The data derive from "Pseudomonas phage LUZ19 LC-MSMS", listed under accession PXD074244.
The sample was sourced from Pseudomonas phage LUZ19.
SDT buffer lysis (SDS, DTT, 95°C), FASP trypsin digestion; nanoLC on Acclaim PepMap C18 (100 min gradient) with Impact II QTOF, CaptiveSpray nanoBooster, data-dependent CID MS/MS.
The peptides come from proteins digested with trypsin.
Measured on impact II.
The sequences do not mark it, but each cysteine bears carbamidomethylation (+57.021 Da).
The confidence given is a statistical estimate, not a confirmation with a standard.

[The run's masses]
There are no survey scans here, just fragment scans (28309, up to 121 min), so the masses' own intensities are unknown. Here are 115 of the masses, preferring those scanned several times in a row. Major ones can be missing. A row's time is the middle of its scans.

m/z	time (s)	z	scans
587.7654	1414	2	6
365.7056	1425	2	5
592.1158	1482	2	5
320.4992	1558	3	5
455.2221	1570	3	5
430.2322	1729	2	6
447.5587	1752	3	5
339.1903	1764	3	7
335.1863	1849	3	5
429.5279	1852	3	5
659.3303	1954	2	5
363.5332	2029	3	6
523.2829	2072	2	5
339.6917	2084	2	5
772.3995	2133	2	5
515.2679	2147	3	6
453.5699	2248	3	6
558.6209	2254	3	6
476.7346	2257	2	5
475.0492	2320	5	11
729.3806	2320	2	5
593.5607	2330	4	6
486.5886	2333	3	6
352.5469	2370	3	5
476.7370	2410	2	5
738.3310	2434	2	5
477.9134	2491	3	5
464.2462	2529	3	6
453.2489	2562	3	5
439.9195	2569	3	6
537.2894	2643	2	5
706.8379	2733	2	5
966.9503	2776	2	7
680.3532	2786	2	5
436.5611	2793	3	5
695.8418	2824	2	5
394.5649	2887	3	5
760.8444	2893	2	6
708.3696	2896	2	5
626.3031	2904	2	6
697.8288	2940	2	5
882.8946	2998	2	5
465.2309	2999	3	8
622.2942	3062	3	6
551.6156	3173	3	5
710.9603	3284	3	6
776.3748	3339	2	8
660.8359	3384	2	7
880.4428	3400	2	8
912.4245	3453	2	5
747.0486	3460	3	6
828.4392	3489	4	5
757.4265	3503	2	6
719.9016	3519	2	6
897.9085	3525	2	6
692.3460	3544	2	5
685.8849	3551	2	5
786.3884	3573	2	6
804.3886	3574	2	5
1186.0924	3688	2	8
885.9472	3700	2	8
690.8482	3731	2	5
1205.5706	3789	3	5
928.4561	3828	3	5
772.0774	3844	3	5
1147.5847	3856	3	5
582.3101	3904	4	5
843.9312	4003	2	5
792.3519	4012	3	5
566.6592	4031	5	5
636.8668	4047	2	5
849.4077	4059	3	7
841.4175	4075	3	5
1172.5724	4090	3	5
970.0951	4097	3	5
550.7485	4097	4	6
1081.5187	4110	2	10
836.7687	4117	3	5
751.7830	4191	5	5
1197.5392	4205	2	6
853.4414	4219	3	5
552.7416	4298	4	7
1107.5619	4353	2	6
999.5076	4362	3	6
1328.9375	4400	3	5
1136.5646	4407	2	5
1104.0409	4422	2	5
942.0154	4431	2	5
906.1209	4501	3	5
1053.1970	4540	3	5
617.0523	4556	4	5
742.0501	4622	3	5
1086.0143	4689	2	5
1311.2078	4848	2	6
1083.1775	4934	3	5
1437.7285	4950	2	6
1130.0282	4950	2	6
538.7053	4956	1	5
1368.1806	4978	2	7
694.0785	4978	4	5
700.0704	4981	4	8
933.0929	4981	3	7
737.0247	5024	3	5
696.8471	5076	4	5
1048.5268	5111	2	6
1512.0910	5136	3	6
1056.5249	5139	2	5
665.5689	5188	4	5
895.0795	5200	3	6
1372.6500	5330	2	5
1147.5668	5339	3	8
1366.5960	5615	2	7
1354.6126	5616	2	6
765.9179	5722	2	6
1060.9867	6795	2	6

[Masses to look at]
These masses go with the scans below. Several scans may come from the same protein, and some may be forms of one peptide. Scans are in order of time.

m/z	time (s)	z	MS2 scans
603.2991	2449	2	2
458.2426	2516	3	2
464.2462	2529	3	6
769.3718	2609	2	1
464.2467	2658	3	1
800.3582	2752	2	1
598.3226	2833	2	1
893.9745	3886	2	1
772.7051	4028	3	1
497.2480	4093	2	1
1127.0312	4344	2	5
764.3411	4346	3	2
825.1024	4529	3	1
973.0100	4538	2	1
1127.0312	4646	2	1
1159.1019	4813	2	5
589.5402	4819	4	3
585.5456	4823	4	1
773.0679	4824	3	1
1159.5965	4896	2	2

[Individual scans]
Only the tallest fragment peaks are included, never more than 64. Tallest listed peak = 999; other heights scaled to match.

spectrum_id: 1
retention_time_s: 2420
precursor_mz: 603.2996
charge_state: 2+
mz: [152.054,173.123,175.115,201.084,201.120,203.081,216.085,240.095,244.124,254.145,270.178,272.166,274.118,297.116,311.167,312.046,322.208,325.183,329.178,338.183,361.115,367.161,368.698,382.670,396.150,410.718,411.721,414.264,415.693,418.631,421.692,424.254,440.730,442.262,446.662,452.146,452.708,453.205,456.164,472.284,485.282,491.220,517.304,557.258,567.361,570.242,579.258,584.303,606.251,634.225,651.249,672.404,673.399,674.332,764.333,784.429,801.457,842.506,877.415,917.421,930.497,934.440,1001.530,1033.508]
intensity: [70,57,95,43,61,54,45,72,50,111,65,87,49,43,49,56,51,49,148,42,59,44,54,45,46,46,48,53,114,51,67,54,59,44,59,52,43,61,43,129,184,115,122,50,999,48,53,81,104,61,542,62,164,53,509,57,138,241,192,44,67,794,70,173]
Candidate: ATVGLICNSDR [confident, 99%]
From: Tail fibre protein (gp40, A9J7D0)
Assignments:
934.440 → y8
651.249 → y5
764.333 → y6
877.415 → y7
1033.508 → y9
329.178 → b4
491.220 → y4
254.145 → b3-18
270.178 → internal VGL
634.225 → y5-17
424.254 → b5-18
311.167 → b4-18
382.670 → y6(2+)
442.262 → b5
917.421 → y8-17

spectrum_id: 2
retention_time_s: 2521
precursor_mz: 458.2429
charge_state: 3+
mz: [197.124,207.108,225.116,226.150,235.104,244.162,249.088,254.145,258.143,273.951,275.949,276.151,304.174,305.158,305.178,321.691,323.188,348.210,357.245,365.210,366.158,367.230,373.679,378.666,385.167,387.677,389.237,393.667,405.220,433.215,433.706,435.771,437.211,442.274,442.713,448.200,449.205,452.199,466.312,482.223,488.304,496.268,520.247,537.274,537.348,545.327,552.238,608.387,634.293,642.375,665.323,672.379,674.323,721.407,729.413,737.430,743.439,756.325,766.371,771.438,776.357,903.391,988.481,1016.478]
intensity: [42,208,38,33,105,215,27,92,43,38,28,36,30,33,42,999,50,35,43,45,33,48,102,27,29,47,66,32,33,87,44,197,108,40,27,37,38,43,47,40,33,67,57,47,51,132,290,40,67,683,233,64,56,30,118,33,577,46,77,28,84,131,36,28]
Candidate: RFESNT[Dehydrated]GELIPK [unlikely, 35%]; alternatively anything else [likely, 65%]
From: Tail fibre protein (gp40, A9J7D0), if the peptide is right
Assignments:
244.162 → y2
903.391 → b8
433.215 → b3
634.293 → b5
520.247 → b4
387.677 → b7(2+)
756.325 → b7-18
357.245 → y3
452.199 → b8(2+)
988.481 → a9
405.220 → a3
304.174 → b2
721.407 → y7-18
1016.478 → b9
378.666 → b7-18(2+)

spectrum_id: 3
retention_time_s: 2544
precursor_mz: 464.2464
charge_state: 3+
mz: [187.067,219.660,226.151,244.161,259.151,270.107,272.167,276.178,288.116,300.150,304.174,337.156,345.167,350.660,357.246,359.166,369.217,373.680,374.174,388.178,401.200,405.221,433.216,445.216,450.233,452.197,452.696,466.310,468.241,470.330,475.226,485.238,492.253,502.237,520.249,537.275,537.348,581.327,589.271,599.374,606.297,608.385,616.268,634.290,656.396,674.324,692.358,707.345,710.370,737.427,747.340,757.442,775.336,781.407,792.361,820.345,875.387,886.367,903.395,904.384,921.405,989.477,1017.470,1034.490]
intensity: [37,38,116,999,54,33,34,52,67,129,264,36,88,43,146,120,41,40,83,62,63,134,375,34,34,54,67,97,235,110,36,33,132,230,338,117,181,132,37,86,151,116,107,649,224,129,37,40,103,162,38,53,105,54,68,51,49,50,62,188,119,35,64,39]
Candidate: RFESNTGELIPK [confident, 99%]
From: Tail fibre protein (gp40, A9J7D0)
Assignments:
244.161 → y2
634.290 → b5
433.216 → b3
520.249 → b4
304.174 → b2
502.237 → b4-18
656.396 → y6
904.384 → b8-17
606.297 → a5
357.246 → y3
405.221 → a3
492.253 → a4
359.166 → b6-18(2+)
921.405 → b8
470.330 → y4
775.336 → b7-17
599.374 → y5
792.361 → b7
288.116 → internal TGE
452.696 → b8-17(2+)
1017.470 → b9-17
401.200 → internal TGEL
903.395 → b8-18
452.197 → b8-18(2+)
757.442 → y7
276.178 → a2
1034.490 → b9
270.107 → internal TGE-18

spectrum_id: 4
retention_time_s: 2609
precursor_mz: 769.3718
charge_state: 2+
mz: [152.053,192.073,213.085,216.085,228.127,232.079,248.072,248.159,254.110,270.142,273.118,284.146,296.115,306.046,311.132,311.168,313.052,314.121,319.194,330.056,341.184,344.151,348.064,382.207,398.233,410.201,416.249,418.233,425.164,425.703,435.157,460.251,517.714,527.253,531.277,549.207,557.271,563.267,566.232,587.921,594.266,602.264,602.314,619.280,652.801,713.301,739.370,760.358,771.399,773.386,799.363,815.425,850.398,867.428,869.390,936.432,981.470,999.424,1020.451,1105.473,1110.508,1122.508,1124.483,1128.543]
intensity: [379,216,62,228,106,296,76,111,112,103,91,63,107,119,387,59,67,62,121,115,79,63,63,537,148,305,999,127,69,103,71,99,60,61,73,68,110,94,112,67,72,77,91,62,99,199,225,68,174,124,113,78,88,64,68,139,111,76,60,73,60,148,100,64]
Candidate: [Gln->pyro-Glu]-QAAGVFNQHADPATK [confident, 99%]
From: Scaffolding protein (gp31, A9J7B6)
Assignments:
416.249 → y4
382.207 → a5
311.132 → b4
410.201 → b5
739.370 → y7
1122.508 → b11
398.233 → y4-18
936.432 → b9
319.194 → y3
799.363 → b8
254.110 → b3
981.470 → y9
248.159 → y2
557.271 → b6
425.703 → y8-17(2+)
270.142 → internal PAT
602.314 → y6
850.398 → y8-17
1105.473 → b11-17
531.277 → y5
760.358 → p-18(2+)
1128.543 → y10
867.428 → y8
213.085 → internal DP

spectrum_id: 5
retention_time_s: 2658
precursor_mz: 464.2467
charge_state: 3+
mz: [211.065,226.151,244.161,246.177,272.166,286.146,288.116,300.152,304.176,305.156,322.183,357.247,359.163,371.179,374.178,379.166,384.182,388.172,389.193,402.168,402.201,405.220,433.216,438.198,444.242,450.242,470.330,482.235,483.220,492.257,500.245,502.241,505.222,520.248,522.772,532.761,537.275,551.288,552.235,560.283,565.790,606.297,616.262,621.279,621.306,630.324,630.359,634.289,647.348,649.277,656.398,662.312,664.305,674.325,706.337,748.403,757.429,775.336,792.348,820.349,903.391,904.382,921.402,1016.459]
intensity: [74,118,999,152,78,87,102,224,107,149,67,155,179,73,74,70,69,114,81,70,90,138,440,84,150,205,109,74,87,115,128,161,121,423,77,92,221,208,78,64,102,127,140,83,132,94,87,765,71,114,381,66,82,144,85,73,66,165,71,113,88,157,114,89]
The same precursor as scan 3, but 2 min later. The peaks in common include scan 3's b4, b5, b7, b8, y2, y3, y4 and y6.
Candidate: RFESNTGELIPK [confident, 99%]
From: Tail fibre protein (gp40, A9J7D0)
Assignments:
244.161 → y2
634.289 → b5
433.216 → b3
520.248 → b4
656.398 → y6
300.152 → internal GEL
359.163 → b6-18(2+)
775.336 → b7-17
502.241 → b4-18
904.382 → b8-17
357.247 → y3
405.220 → a3
606.297 → a5
492.257 → a4
388.172 → b7-17(2+)
921.402 → b8
470.330 → y4
304.176 → b2
288.116 → internal TGE
903.391 → b8-18
792.348 → b7

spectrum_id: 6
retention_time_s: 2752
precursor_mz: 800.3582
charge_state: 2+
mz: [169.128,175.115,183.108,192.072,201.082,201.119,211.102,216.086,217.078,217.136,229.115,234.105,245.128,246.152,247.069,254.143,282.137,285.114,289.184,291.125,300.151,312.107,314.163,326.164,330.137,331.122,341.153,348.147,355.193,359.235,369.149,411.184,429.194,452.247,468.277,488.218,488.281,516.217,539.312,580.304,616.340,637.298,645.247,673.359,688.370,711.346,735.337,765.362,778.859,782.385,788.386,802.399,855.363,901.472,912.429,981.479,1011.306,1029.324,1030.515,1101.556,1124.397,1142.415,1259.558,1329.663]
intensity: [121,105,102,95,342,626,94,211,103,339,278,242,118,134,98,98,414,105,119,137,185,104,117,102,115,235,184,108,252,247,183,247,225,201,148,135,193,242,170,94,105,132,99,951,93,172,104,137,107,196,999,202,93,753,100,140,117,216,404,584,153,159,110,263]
Candidate: LMDSGDAQAMQYAAK [probable, 90%]
From: Scaffolding protein (gp31, A9J7B6)
Assignments:
201.119 → y2-17
217.136 → a2
452.247 → y4
782.385 → y7
711.346 → y6
981.479 → y9
765.362 → y7-17
289.184 → y3
245.128 → b2
580.304 → y5

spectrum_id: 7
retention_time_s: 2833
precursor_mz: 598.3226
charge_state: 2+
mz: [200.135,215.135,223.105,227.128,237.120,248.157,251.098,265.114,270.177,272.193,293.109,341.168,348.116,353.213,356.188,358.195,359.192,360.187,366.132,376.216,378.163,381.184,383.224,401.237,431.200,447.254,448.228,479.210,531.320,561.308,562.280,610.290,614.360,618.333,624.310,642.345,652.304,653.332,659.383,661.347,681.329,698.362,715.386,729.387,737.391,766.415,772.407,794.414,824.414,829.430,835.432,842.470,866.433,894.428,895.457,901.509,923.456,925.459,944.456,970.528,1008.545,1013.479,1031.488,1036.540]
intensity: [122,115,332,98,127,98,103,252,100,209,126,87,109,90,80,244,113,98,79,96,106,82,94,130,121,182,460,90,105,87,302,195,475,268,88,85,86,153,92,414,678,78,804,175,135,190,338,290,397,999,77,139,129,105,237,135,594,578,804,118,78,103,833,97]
Candidate: GVLTYVDAQTK picked at isotope +1 [confident, 99%]
From: Scaffolding protein (gp31, A9J7B6)
Assignments:
1031.488 → b10-17
925.459 → y8
661.347 → y6
824.414 → y7
562.280 → y5
447.254 → y4
359.192 → y3-17
378.163 → internal YVD
270.177 → b3
248.157 → y2
376.216 → y3
353.213 → b4-18
479.210 → internal TYVD

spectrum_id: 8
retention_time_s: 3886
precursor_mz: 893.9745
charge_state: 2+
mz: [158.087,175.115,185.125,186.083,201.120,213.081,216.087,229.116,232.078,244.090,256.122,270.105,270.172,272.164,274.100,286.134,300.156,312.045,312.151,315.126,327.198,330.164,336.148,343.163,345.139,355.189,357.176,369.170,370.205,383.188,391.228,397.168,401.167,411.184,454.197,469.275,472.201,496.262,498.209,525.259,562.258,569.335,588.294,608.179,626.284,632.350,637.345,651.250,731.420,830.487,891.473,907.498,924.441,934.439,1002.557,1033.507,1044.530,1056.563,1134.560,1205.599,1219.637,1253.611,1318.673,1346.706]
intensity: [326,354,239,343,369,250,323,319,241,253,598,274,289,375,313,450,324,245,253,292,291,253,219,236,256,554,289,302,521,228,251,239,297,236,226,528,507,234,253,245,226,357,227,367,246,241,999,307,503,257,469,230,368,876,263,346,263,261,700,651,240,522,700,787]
Relative to scan 1, this peptide measures about 581.35 Da heavier. Shared peaks include that scan's y5, y8 and y9.
Candidate: LAGQVLATVGLICNSDR [confident, 99%]
From: Tail fibre protein (gp40, A9J7D0)
Assignments:
934.439 → y8
1134.560 → y10
1318.673 → y12
1205.599 → y11
469.275 → b5
370.205 → b4
1033.507 → y9
651.250 → y5
185.125 → b2

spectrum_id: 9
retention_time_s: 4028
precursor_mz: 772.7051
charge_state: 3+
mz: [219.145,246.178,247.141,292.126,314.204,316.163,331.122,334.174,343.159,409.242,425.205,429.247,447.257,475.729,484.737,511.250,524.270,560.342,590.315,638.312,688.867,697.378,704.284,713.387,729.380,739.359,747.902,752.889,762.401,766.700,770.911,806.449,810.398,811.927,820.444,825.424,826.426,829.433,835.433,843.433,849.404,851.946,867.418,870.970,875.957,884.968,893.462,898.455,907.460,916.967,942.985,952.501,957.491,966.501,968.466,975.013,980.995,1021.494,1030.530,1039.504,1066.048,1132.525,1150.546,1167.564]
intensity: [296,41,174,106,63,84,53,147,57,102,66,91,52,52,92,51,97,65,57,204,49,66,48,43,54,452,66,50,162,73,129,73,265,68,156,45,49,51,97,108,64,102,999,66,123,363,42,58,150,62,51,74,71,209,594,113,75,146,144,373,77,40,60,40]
Candidate: no confident match

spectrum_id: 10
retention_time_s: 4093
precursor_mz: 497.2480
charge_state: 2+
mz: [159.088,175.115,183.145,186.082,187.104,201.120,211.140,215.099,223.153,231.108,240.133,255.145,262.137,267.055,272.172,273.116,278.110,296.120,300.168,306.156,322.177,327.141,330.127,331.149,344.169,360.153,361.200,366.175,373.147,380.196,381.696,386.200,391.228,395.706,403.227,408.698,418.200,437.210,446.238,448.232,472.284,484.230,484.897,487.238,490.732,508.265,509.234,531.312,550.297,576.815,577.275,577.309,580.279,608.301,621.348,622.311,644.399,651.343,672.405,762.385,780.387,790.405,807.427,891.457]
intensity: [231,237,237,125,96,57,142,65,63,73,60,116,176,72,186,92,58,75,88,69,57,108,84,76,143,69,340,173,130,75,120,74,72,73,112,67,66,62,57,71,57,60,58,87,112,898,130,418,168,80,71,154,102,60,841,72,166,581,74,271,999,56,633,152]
Candidate: GEWLFWR [probable, 95%]
From: Tail fibre protein (gp40, A9J7D0)
Assignments:
508.265 → y3
621.348 → y4
807.427 → y5
361.200 → y2
344.169 → y2-17
373.147 → b3
395.706 → y5-17(2+)
790.405 → y5-17

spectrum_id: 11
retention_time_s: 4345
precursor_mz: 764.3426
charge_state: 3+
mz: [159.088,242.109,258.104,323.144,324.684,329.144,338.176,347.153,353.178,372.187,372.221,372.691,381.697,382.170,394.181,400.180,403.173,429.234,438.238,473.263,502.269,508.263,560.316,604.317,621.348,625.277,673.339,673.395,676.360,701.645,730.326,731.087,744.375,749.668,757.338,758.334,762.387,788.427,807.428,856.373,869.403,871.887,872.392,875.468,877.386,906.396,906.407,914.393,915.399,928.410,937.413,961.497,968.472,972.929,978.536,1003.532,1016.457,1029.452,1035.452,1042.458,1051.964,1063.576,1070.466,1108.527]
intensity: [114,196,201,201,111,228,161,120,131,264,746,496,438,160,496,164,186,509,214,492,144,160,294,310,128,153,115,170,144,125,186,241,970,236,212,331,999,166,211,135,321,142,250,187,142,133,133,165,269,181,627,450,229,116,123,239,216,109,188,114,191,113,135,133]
Candidate: TSASAPGGGTTSGLDGEWLFWR, carrying a potassium ion in place of a proton (+37.956 Da) at an undetermined site [possible, 40%]; alternatively anything else [possible, 60%]
From: Tail fibre protein (gp40, A9J7D0), if the peptide is right
Assignments:
937.413 → y17(2+)
758.334 → p-18(3+)
604.317 → y4-17
329.144 → b4-18
1016.457 → y19(2+)
807.428 → y5
242.109 → b3-18
1051.964 → y20(2+)
928.410 → y17-18(2+)
400.180 → b5-18
508.263 → y3
621.348 → y4
701.645 → y20(3+)
347.153 → b4
972.929 → y18(2+)
159.088 → immonium W

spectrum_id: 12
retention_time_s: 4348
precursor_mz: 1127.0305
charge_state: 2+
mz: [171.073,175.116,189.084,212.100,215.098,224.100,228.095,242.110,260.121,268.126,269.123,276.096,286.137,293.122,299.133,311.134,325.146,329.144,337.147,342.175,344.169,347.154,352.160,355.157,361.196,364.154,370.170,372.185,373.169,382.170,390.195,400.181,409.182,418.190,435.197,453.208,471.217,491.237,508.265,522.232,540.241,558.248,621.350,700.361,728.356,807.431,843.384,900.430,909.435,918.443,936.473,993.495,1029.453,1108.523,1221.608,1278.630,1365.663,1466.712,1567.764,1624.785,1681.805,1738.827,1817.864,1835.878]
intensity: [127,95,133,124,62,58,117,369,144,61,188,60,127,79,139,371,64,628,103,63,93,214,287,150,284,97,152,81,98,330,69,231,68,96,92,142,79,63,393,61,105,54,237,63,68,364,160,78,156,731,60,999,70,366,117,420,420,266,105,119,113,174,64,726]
Against scan 10, this peptide measures about 1259.57 Da heavier. Shared peaks include that scan's y2, y3, y4 and y5.
Candidate: TSASAPGGGTTSGLDGEWLFWR [confident, 99%]
From: Tail fibre protein (gp40, A9J7D0)
Assignments:
993.495 → y7
918.443 → y17(2+)
1835.878 → y17
329.144 → b4-18
1278.630 → y10
1365.663 → y11
508.265 → y3
242.110 → b3-18
1108.523 → y8
807.431 → y5
361.196 → y2
1466.712 → y12
621.350 → y4
400.181 → b5-18
347.154 → b4
269.123 → internal PGGG
1738.827 → y16
909.435 → y17-18(2+)
370.170 → internal PGGGT
260.121 → b3
189.084 → b2
171.073 → b2-18
1624.785 → y14
1221.608 → y9
1681.805 → y15
1567.764 → y13
418.190 → b5
175.116 → y1
344.169 → y2-17
471.217 → internal PGGGTT
1817.864 → y17-18
491.237 → y3-17
936.473 → y6

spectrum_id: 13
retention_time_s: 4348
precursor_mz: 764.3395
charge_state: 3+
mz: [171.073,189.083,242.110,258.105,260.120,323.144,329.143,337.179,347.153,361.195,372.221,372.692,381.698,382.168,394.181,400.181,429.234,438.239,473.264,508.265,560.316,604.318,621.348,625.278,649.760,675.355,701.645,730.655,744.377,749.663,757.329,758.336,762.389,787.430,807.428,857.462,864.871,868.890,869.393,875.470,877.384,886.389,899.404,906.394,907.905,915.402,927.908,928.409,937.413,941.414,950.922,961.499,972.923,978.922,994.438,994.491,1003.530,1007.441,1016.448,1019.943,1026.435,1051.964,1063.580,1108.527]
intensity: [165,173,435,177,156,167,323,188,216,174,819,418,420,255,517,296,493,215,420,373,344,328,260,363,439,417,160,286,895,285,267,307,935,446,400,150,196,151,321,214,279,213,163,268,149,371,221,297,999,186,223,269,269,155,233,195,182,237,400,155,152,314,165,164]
Candidate: TSASAPGGGTTSGLDGEWLFWR + a calcium ion in place of two protons (+37.947 Da) (site open) [possible, 40%]; alternatively anything else [possible, 60%]
From: Tail fibre protein (gp40, A9J7D0), if the peptide is right
Assignments:
937.413 → y17(2+)
242.110 → b3-18
807.428 → y5
1016.448 → y19(2+)
508.265 → y3
604.318 → y4-17
329.143 → b4-18
1051.964 → y20(2+)
758.336 → p-18(3+)
928.409 → y17-18(2+)
400.181 → b5-18
730.655 → y21(3+)
972.923 → y18(2+)
621.348 → y4
1007.441 → y19-18(2+)
347.153 → b4
361.195 → y2
701.645 → y20(3+)
260.120 → b3

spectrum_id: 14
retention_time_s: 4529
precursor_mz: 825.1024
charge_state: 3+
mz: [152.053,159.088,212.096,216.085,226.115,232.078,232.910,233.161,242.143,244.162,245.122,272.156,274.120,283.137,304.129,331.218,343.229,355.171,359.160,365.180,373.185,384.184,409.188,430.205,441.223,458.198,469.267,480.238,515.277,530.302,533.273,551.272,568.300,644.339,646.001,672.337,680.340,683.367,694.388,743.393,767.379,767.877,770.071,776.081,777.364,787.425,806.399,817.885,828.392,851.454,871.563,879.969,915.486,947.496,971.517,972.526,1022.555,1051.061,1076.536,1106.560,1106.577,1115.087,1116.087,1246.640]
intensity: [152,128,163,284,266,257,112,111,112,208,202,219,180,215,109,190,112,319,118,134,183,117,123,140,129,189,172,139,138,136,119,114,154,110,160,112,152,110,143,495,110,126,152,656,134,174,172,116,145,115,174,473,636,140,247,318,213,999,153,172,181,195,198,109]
Candidate: FPQGTLAGQVLATVGLICNSDRR [probable, 90%]
From: Tail fibre protein (gp40, A9J7D0)
Assignments:
1051.061 → y20(2+)
776.081 → y22(3+)
915.486 → y17(2+)
879.969 → y16(2+)
355.171 → b3-18
283.137 → internal PQG
1022.555 → y19(2+)
1115.087 → y21(2+)
331.218 → y2
373.185 → b3
1106.577 → y21-17(2+)
787.425 → y14(2+)
430.205 → b4
533.273 → y4
384.184 → internal PQGT
851.454 → y15(2+)
672.337 → y12-18(2+)
644.339 → b6

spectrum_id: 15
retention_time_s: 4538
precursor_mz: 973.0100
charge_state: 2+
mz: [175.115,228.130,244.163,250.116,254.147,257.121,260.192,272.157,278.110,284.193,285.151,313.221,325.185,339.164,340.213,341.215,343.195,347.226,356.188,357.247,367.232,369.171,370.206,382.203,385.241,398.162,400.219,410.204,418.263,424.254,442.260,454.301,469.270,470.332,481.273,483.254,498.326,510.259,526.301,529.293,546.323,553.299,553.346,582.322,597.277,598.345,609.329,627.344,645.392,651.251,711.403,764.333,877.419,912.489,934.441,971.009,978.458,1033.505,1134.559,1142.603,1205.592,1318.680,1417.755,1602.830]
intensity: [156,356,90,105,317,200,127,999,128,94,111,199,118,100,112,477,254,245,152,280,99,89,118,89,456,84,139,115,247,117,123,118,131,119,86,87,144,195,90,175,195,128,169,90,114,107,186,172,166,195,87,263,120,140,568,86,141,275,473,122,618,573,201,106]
Compared with scan 8, the neutral mass is about 158.07 Da heavier. Recurring here: that scan's y5, y8, y9, y10, y11 and y12. Moved by the same mass: that scan's b2 to 343.195 (b4 here), b5 to 627.344 (b7 here).
Candidate: GTLAGQVLATVGLICNSDR [confident, 99%]
From: Tail fibre protein (gp40, A9J7D0)
Assignments:
272.157 → b3
1205.592 → y11
1318.680 → y12
934.441 → y8
341.215 → internal QVL
1134.559 → y10
385.241 → internal VLAT
254.147 → b3-18
1033.505 → y9
764.333 → y6
343.195 → b4
1417.755 → y13
510.259 → b6-18
651.251 → y5
609.329 → b7-18
627.344 → b7
400.219 → b5
877.419 → y7
370.206 → internal LAGQ
325.185 → b4-18
1602.830 → y15
244.163 → a3
382.203 → b5-18

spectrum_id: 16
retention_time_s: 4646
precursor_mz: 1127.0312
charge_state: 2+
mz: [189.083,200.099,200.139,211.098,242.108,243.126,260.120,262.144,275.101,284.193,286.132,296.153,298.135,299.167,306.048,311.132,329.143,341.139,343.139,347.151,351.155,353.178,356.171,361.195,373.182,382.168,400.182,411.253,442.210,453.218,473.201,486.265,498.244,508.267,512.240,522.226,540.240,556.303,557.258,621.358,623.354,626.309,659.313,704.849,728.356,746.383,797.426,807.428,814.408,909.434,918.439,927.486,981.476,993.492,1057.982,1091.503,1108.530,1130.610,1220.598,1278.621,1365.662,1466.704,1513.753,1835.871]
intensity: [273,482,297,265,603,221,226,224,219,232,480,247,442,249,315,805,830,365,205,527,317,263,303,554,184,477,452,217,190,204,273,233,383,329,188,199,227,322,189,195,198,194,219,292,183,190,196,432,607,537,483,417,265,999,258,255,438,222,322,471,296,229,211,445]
The same precursor as scan 12, but 5 min later. The peaks in common include that scan's y5, y7, y8, y10, y11, y12, y17 and y17(2+).
Candidate: TSASAPGGGTTSGLDGEWLFWR [confident, 99%]
From: Tail fibre protein (gp40, A9J7D0)
Assignments:
993.492 → y7
329.143 → b4-18
361.195 → y2
909.434 → y17-18(2+)
347.151 → b4
918.439 → y17(2+)
1278.621 → y10
400.182 → b5-18
1835.871 → y17
1108.530 → y8
807.428 → y5
508.267 → y3
1365.662 → y11
1091.503 → y8-17
1466.704 → y12
260.120 → b3
621.358 → y4

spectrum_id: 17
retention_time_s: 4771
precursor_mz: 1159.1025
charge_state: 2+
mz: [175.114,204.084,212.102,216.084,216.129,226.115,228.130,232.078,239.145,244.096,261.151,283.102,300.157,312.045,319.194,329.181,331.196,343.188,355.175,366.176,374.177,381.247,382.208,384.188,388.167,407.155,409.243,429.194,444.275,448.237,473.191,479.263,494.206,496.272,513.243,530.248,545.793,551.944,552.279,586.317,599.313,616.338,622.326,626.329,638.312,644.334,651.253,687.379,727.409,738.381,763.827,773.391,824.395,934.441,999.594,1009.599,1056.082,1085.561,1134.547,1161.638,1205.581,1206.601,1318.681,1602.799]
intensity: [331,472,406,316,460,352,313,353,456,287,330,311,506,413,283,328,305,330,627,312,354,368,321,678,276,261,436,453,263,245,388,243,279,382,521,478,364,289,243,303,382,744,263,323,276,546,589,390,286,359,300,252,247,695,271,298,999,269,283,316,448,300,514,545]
Relative to scan 15, this peptide measures about 372.18 Da heavier. Shared peaks include scan 15's y5, y8, y10, y11, y12 and y15. Shifted by that mass: scan 15's b3 to 644.334 (b6 here).
Candidate: FPQGTLAGQVLATVGLICNSDR [probable, 90%]
From: Tail fibre protein (gp40, A9J7D0)
Assignments:
616.338 → a6
934.441 → y8
384.188 → internal PQGT
355.175 → b3-18
651.253 → y5
644.334 → b6
1602.799 → y15
513.243 → b5-18
1318.681 → y12
1205.581 → y11
175.114 → y1
329.181 → internal ATVG
626.329 → b6-18
1134.547 → y10
1085.561 → y21(2+)
773.391 → y14(2+)

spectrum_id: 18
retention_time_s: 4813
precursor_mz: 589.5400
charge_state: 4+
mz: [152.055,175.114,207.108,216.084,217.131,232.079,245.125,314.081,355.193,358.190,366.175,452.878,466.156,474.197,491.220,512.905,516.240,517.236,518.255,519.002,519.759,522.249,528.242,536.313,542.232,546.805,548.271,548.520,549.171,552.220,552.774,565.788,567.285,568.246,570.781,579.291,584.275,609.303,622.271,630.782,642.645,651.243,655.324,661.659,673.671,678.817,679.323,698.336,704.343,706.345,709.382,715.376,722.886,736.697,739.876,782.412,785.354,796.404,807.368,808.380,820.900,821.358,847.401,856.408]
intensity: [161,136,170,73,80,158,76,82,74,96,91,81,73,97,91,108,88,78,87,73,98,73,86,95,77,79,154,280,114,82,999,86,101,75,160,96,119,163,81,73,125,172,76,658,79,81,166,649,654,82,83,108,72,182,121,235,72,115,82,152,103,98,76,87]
Candidate: no reliable match

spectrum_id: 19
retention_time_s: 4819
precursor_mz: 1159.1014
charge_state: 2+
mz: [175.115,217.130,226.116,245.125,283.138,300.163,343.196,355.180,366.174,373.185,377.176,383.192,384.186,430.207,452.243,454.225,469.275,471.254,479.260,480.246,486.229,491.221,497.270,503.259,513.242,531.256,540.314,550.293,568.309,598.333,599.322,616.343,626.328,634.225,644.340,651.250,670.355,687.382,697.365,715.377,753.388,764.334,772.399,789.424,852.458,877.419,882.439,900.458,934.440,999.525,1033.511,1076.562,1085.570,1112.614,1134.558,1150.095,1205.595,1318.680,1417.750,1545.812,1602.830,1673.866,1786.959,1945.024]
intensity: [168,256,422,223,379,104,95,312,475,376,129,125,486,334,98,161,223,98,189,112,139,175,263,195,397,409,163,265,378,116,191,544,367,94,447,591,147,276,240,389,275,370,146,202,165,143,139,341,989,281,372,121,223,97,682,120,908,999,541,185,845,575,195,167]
Same precursor as scan 17. Recurring here: scan 17's b6, y5, y8, y10, y11, y12, y15 and y21(2+).
Candidate: FPQGTLAGQVLATVGLICNSDR [confident, 99%]
From: Tail fibre protein (gp40, A9J7D0)
Assignments:
1318.680 → y12
934.440 → y8
1205.595 → y11
1602.830 → y15
1134.558 → y10
651.250 → y5
1673.866 → y16
616.343 → a6
1417.750 → y13
384.186 → internal PQGT
644.340 → b6
531.256 → b5
513.242 → b5-18
715.377 → b7
283.138 → internal PQG
568.309 → internal PQGTLA
373.185 → b3
1033.511 → y9
764.334 → y6
626.328 → b6-18
900.458 → b9
430.207 → b4
355.180 → b3-18
999.525 → b10
687.382 → a7
497.270 → internal PQGTL
697.365 → b7-18
1085.570 → y21(2+)
503.259 → a5
1786.959 → y17
1545.812 → y14
491.221 → y4
1945.024 → y19
772.399 → b8
877.419 → y7
882.439 → b9-18
377.176 → y3
1076.562 → y21-18(2+)
1150.095 → p-18(2+)
1112.614 → b11
343.196 → internal GTLA
634.225 → y5-17

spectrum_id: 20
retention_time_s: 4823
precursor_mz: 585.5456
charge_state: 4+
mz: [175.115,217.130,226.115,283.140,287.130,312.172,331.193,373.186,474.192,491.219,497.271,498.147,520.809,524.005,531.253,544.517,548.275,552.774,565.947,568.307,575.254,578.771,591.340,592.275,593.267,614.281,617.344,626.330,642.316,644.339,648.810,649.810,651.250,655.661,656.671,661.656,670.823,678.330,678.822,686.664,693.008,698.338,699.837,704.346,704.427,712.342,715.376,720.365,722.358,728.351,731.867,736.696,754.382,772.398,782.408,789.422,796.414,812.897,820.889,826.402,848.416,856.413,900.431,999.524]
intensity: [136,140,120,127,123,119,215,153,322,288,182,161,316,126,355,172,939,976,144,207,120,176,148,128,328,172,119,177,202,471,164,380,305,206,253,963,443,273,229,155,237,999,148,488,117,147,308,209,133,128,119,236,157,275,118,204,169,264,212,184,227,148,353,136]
Candidate: no peptide assigned

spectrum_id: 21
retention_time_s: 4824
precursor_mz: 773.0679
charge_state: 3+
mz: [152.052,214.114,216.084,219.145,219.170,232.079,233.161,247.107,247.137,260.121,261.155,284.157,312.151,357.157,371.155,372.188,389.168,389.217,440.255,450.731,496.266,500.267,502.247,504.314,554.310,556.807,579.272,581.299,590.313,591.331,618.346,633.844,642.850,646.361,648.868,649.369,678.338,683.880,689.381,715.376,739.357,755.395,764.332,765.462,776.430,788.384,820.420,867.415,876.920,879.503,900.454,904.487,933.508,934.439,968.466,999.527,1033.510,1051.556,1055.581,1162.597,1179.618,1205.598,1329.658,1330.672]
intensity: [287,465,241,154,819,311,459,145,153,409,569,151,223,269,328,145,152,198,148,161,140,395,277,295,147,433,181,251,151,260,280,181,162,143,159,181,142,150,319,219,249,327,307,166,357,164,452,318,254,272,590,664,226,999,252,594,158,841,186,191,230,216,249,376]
Same neutral mass as scan 19, in a different charge state and at about the same time. Shared peaks include scan 19's b7, b9, b10, y6, y8, y9 and y11.
Candidate: FPQGTLAGQVLATVGLICNSDR [probable, 90%]
From: Tail fibre protein (gp40, A9J7D0)
Assignments:
934.439 → y8
999.527 → b10
900.454 → b9
764.332 → y6
715.376 → b7
1205.598 → y11
1033.510 → y9

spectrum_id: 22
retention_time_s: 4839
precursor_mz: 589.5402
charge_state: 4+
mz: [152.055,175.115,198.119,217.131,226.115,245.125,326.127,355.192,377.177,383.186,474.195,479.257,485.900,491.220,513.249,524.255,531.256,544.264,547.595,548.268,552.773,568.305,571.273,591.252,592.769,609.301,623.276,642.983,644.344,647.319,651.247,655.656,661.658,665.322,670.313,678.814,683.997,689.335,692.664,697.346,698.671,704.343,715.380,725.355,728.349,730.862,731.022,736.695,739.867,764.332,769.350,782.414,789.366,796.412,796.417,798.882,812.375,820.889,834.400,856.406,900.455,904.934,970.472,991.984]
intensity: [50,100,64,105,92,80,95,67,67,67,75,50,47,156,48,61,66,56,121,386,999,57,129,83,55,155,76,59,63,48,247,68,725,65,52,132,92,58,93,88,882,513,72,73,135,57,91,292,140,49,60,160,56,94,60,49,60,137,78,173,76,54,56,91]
Candidate: unknown

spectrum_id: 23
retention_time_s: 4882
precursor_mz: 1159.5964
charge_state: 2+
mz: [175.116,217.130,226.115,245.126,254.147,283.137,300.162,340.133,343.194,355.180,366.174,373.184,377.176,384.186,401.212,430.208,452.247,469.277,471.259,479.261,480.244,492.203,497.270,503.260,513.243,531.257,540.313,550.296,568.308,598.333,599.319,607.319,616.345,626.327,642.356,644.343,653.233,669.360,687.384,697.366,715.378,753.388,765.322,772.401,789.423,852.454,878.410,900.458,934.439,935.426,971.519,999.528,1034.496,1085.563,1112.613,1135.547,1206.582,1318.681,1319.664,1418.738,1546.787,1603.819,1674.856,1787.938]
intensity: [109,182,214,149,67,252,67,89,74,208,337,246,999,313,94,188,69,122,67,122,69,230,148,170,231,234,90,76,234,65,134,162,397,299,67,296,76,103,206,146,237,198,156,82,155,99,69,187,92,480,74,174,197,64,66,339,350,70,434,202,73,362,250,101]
Compared with scan 17, this peptide measures about 0.99 Da heavier. Shared peaks include scan 17's b6 and y1. Moved by the same mass: that scan's y8 to 935.426, y10 to 1135.547, y11 to 1206.582, y12 to 1319.664, y15 to 1603.819.
Candidate: FPQGTLAGQVLATVGLICN[Deamidated]SDR [confident, 99%]
From: Tail fibre protein (gp40, A9J7D0)
Assignments:
377.176 → y3
935.426 → y8
1319.664 → y12
616.345 → a6
1603.819 → y15
1206.582 → y11
1135.547 → y10
384.186 → internal PQGT
626.327 → b6-18
644.343 → b6
1674.856 → y16
373.184 → b3
715.378 → b7
531.257 → b5
568.308 → internal PQGTLA
513.243 → b5-18
492.203 → y4
355.180 → b3-18
687.384 → a7
1418.738 → y13
1034.496 → y9
430.208 → b4
900.458 → b9
217.130 → a2
999.528 → b10
503.260 → a5
765.322 → y6
245.126 → b2
497.270 → internal PQGTL
697.366 → b7-18
175.116 → y1
1787.938 → y17
772.401 → b8
1546.787 → y14
878.410 → y7
1112.613 → b11

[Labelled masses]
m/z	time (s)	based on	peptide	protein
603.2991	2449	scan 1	ATVGLICNSDR	gp40
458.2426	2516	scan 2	RFESNT[Dehydrated]GELIPK (only a guess)	gp40, if the peptide is right
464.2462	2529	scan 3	RFESNTGELIPK	gp40
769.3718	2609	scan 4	[Gln->pyro-Glu]-QAAGVFNQHADPATK	gp31
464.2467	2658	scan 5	RFESNTGELIPK	gp40
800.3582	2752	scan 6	LMDSGDAQAMQYAAK	gp31
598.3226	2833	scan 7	GVLTYVDAQTK picked at isotope +1	gp31
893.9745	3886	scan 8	LAGQVLATVGLICNSDR	gp40
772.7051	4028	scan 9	unknown	-
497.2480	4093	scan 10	GEWLFWR	gp40
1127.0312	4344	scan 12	TSASAPGGGTTSGLDGEWLFWR	gp40
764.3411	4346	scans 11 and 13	TSASAPGGGTTSGLDGEWLFWR with a calcium ion in place of two protons (+37.947 Da); the site is not settled (only a guess)	gp40, if the peptide is right
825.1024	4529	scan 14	FPQGTLAGQVLATVGLICNSDRR	gp40
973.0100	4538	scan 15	GTLAGQVLATVGLICNSDR	gp40
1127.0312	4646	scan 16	TSASAPGGGTTSGLDGEWLFWR	gp40
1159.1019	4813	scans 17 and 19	FPQGTLAGQVLATVGLICNSDR	gp40
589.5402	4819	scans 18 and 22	unknown	-
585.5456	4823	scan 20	unknown	-
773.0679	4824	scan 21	FPQGTLAGQVLATVGLICNSDR	gp40
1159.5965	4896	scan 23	FPQGTLAGQVLATVGLICN[Deamidated]SDR	gp40

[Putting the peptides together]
- Scans 1, 3, 5, 8, 10, 12, 14, 15, 16, 17, 19, 21 and 23: 8 peptides of Tail fibre protein (gp40, A9J7D0). These scans cover residues 74-95 and 100-133 of its 301 residues. Scans 2, 11 and 13 may belong here too.
- Scans 4, 6 and 7: 3 peptides of Scaffolding protein (gp31, A9J7B6). These scans cover residues 194-204, 222-236 and 242-256 of its 322 residues.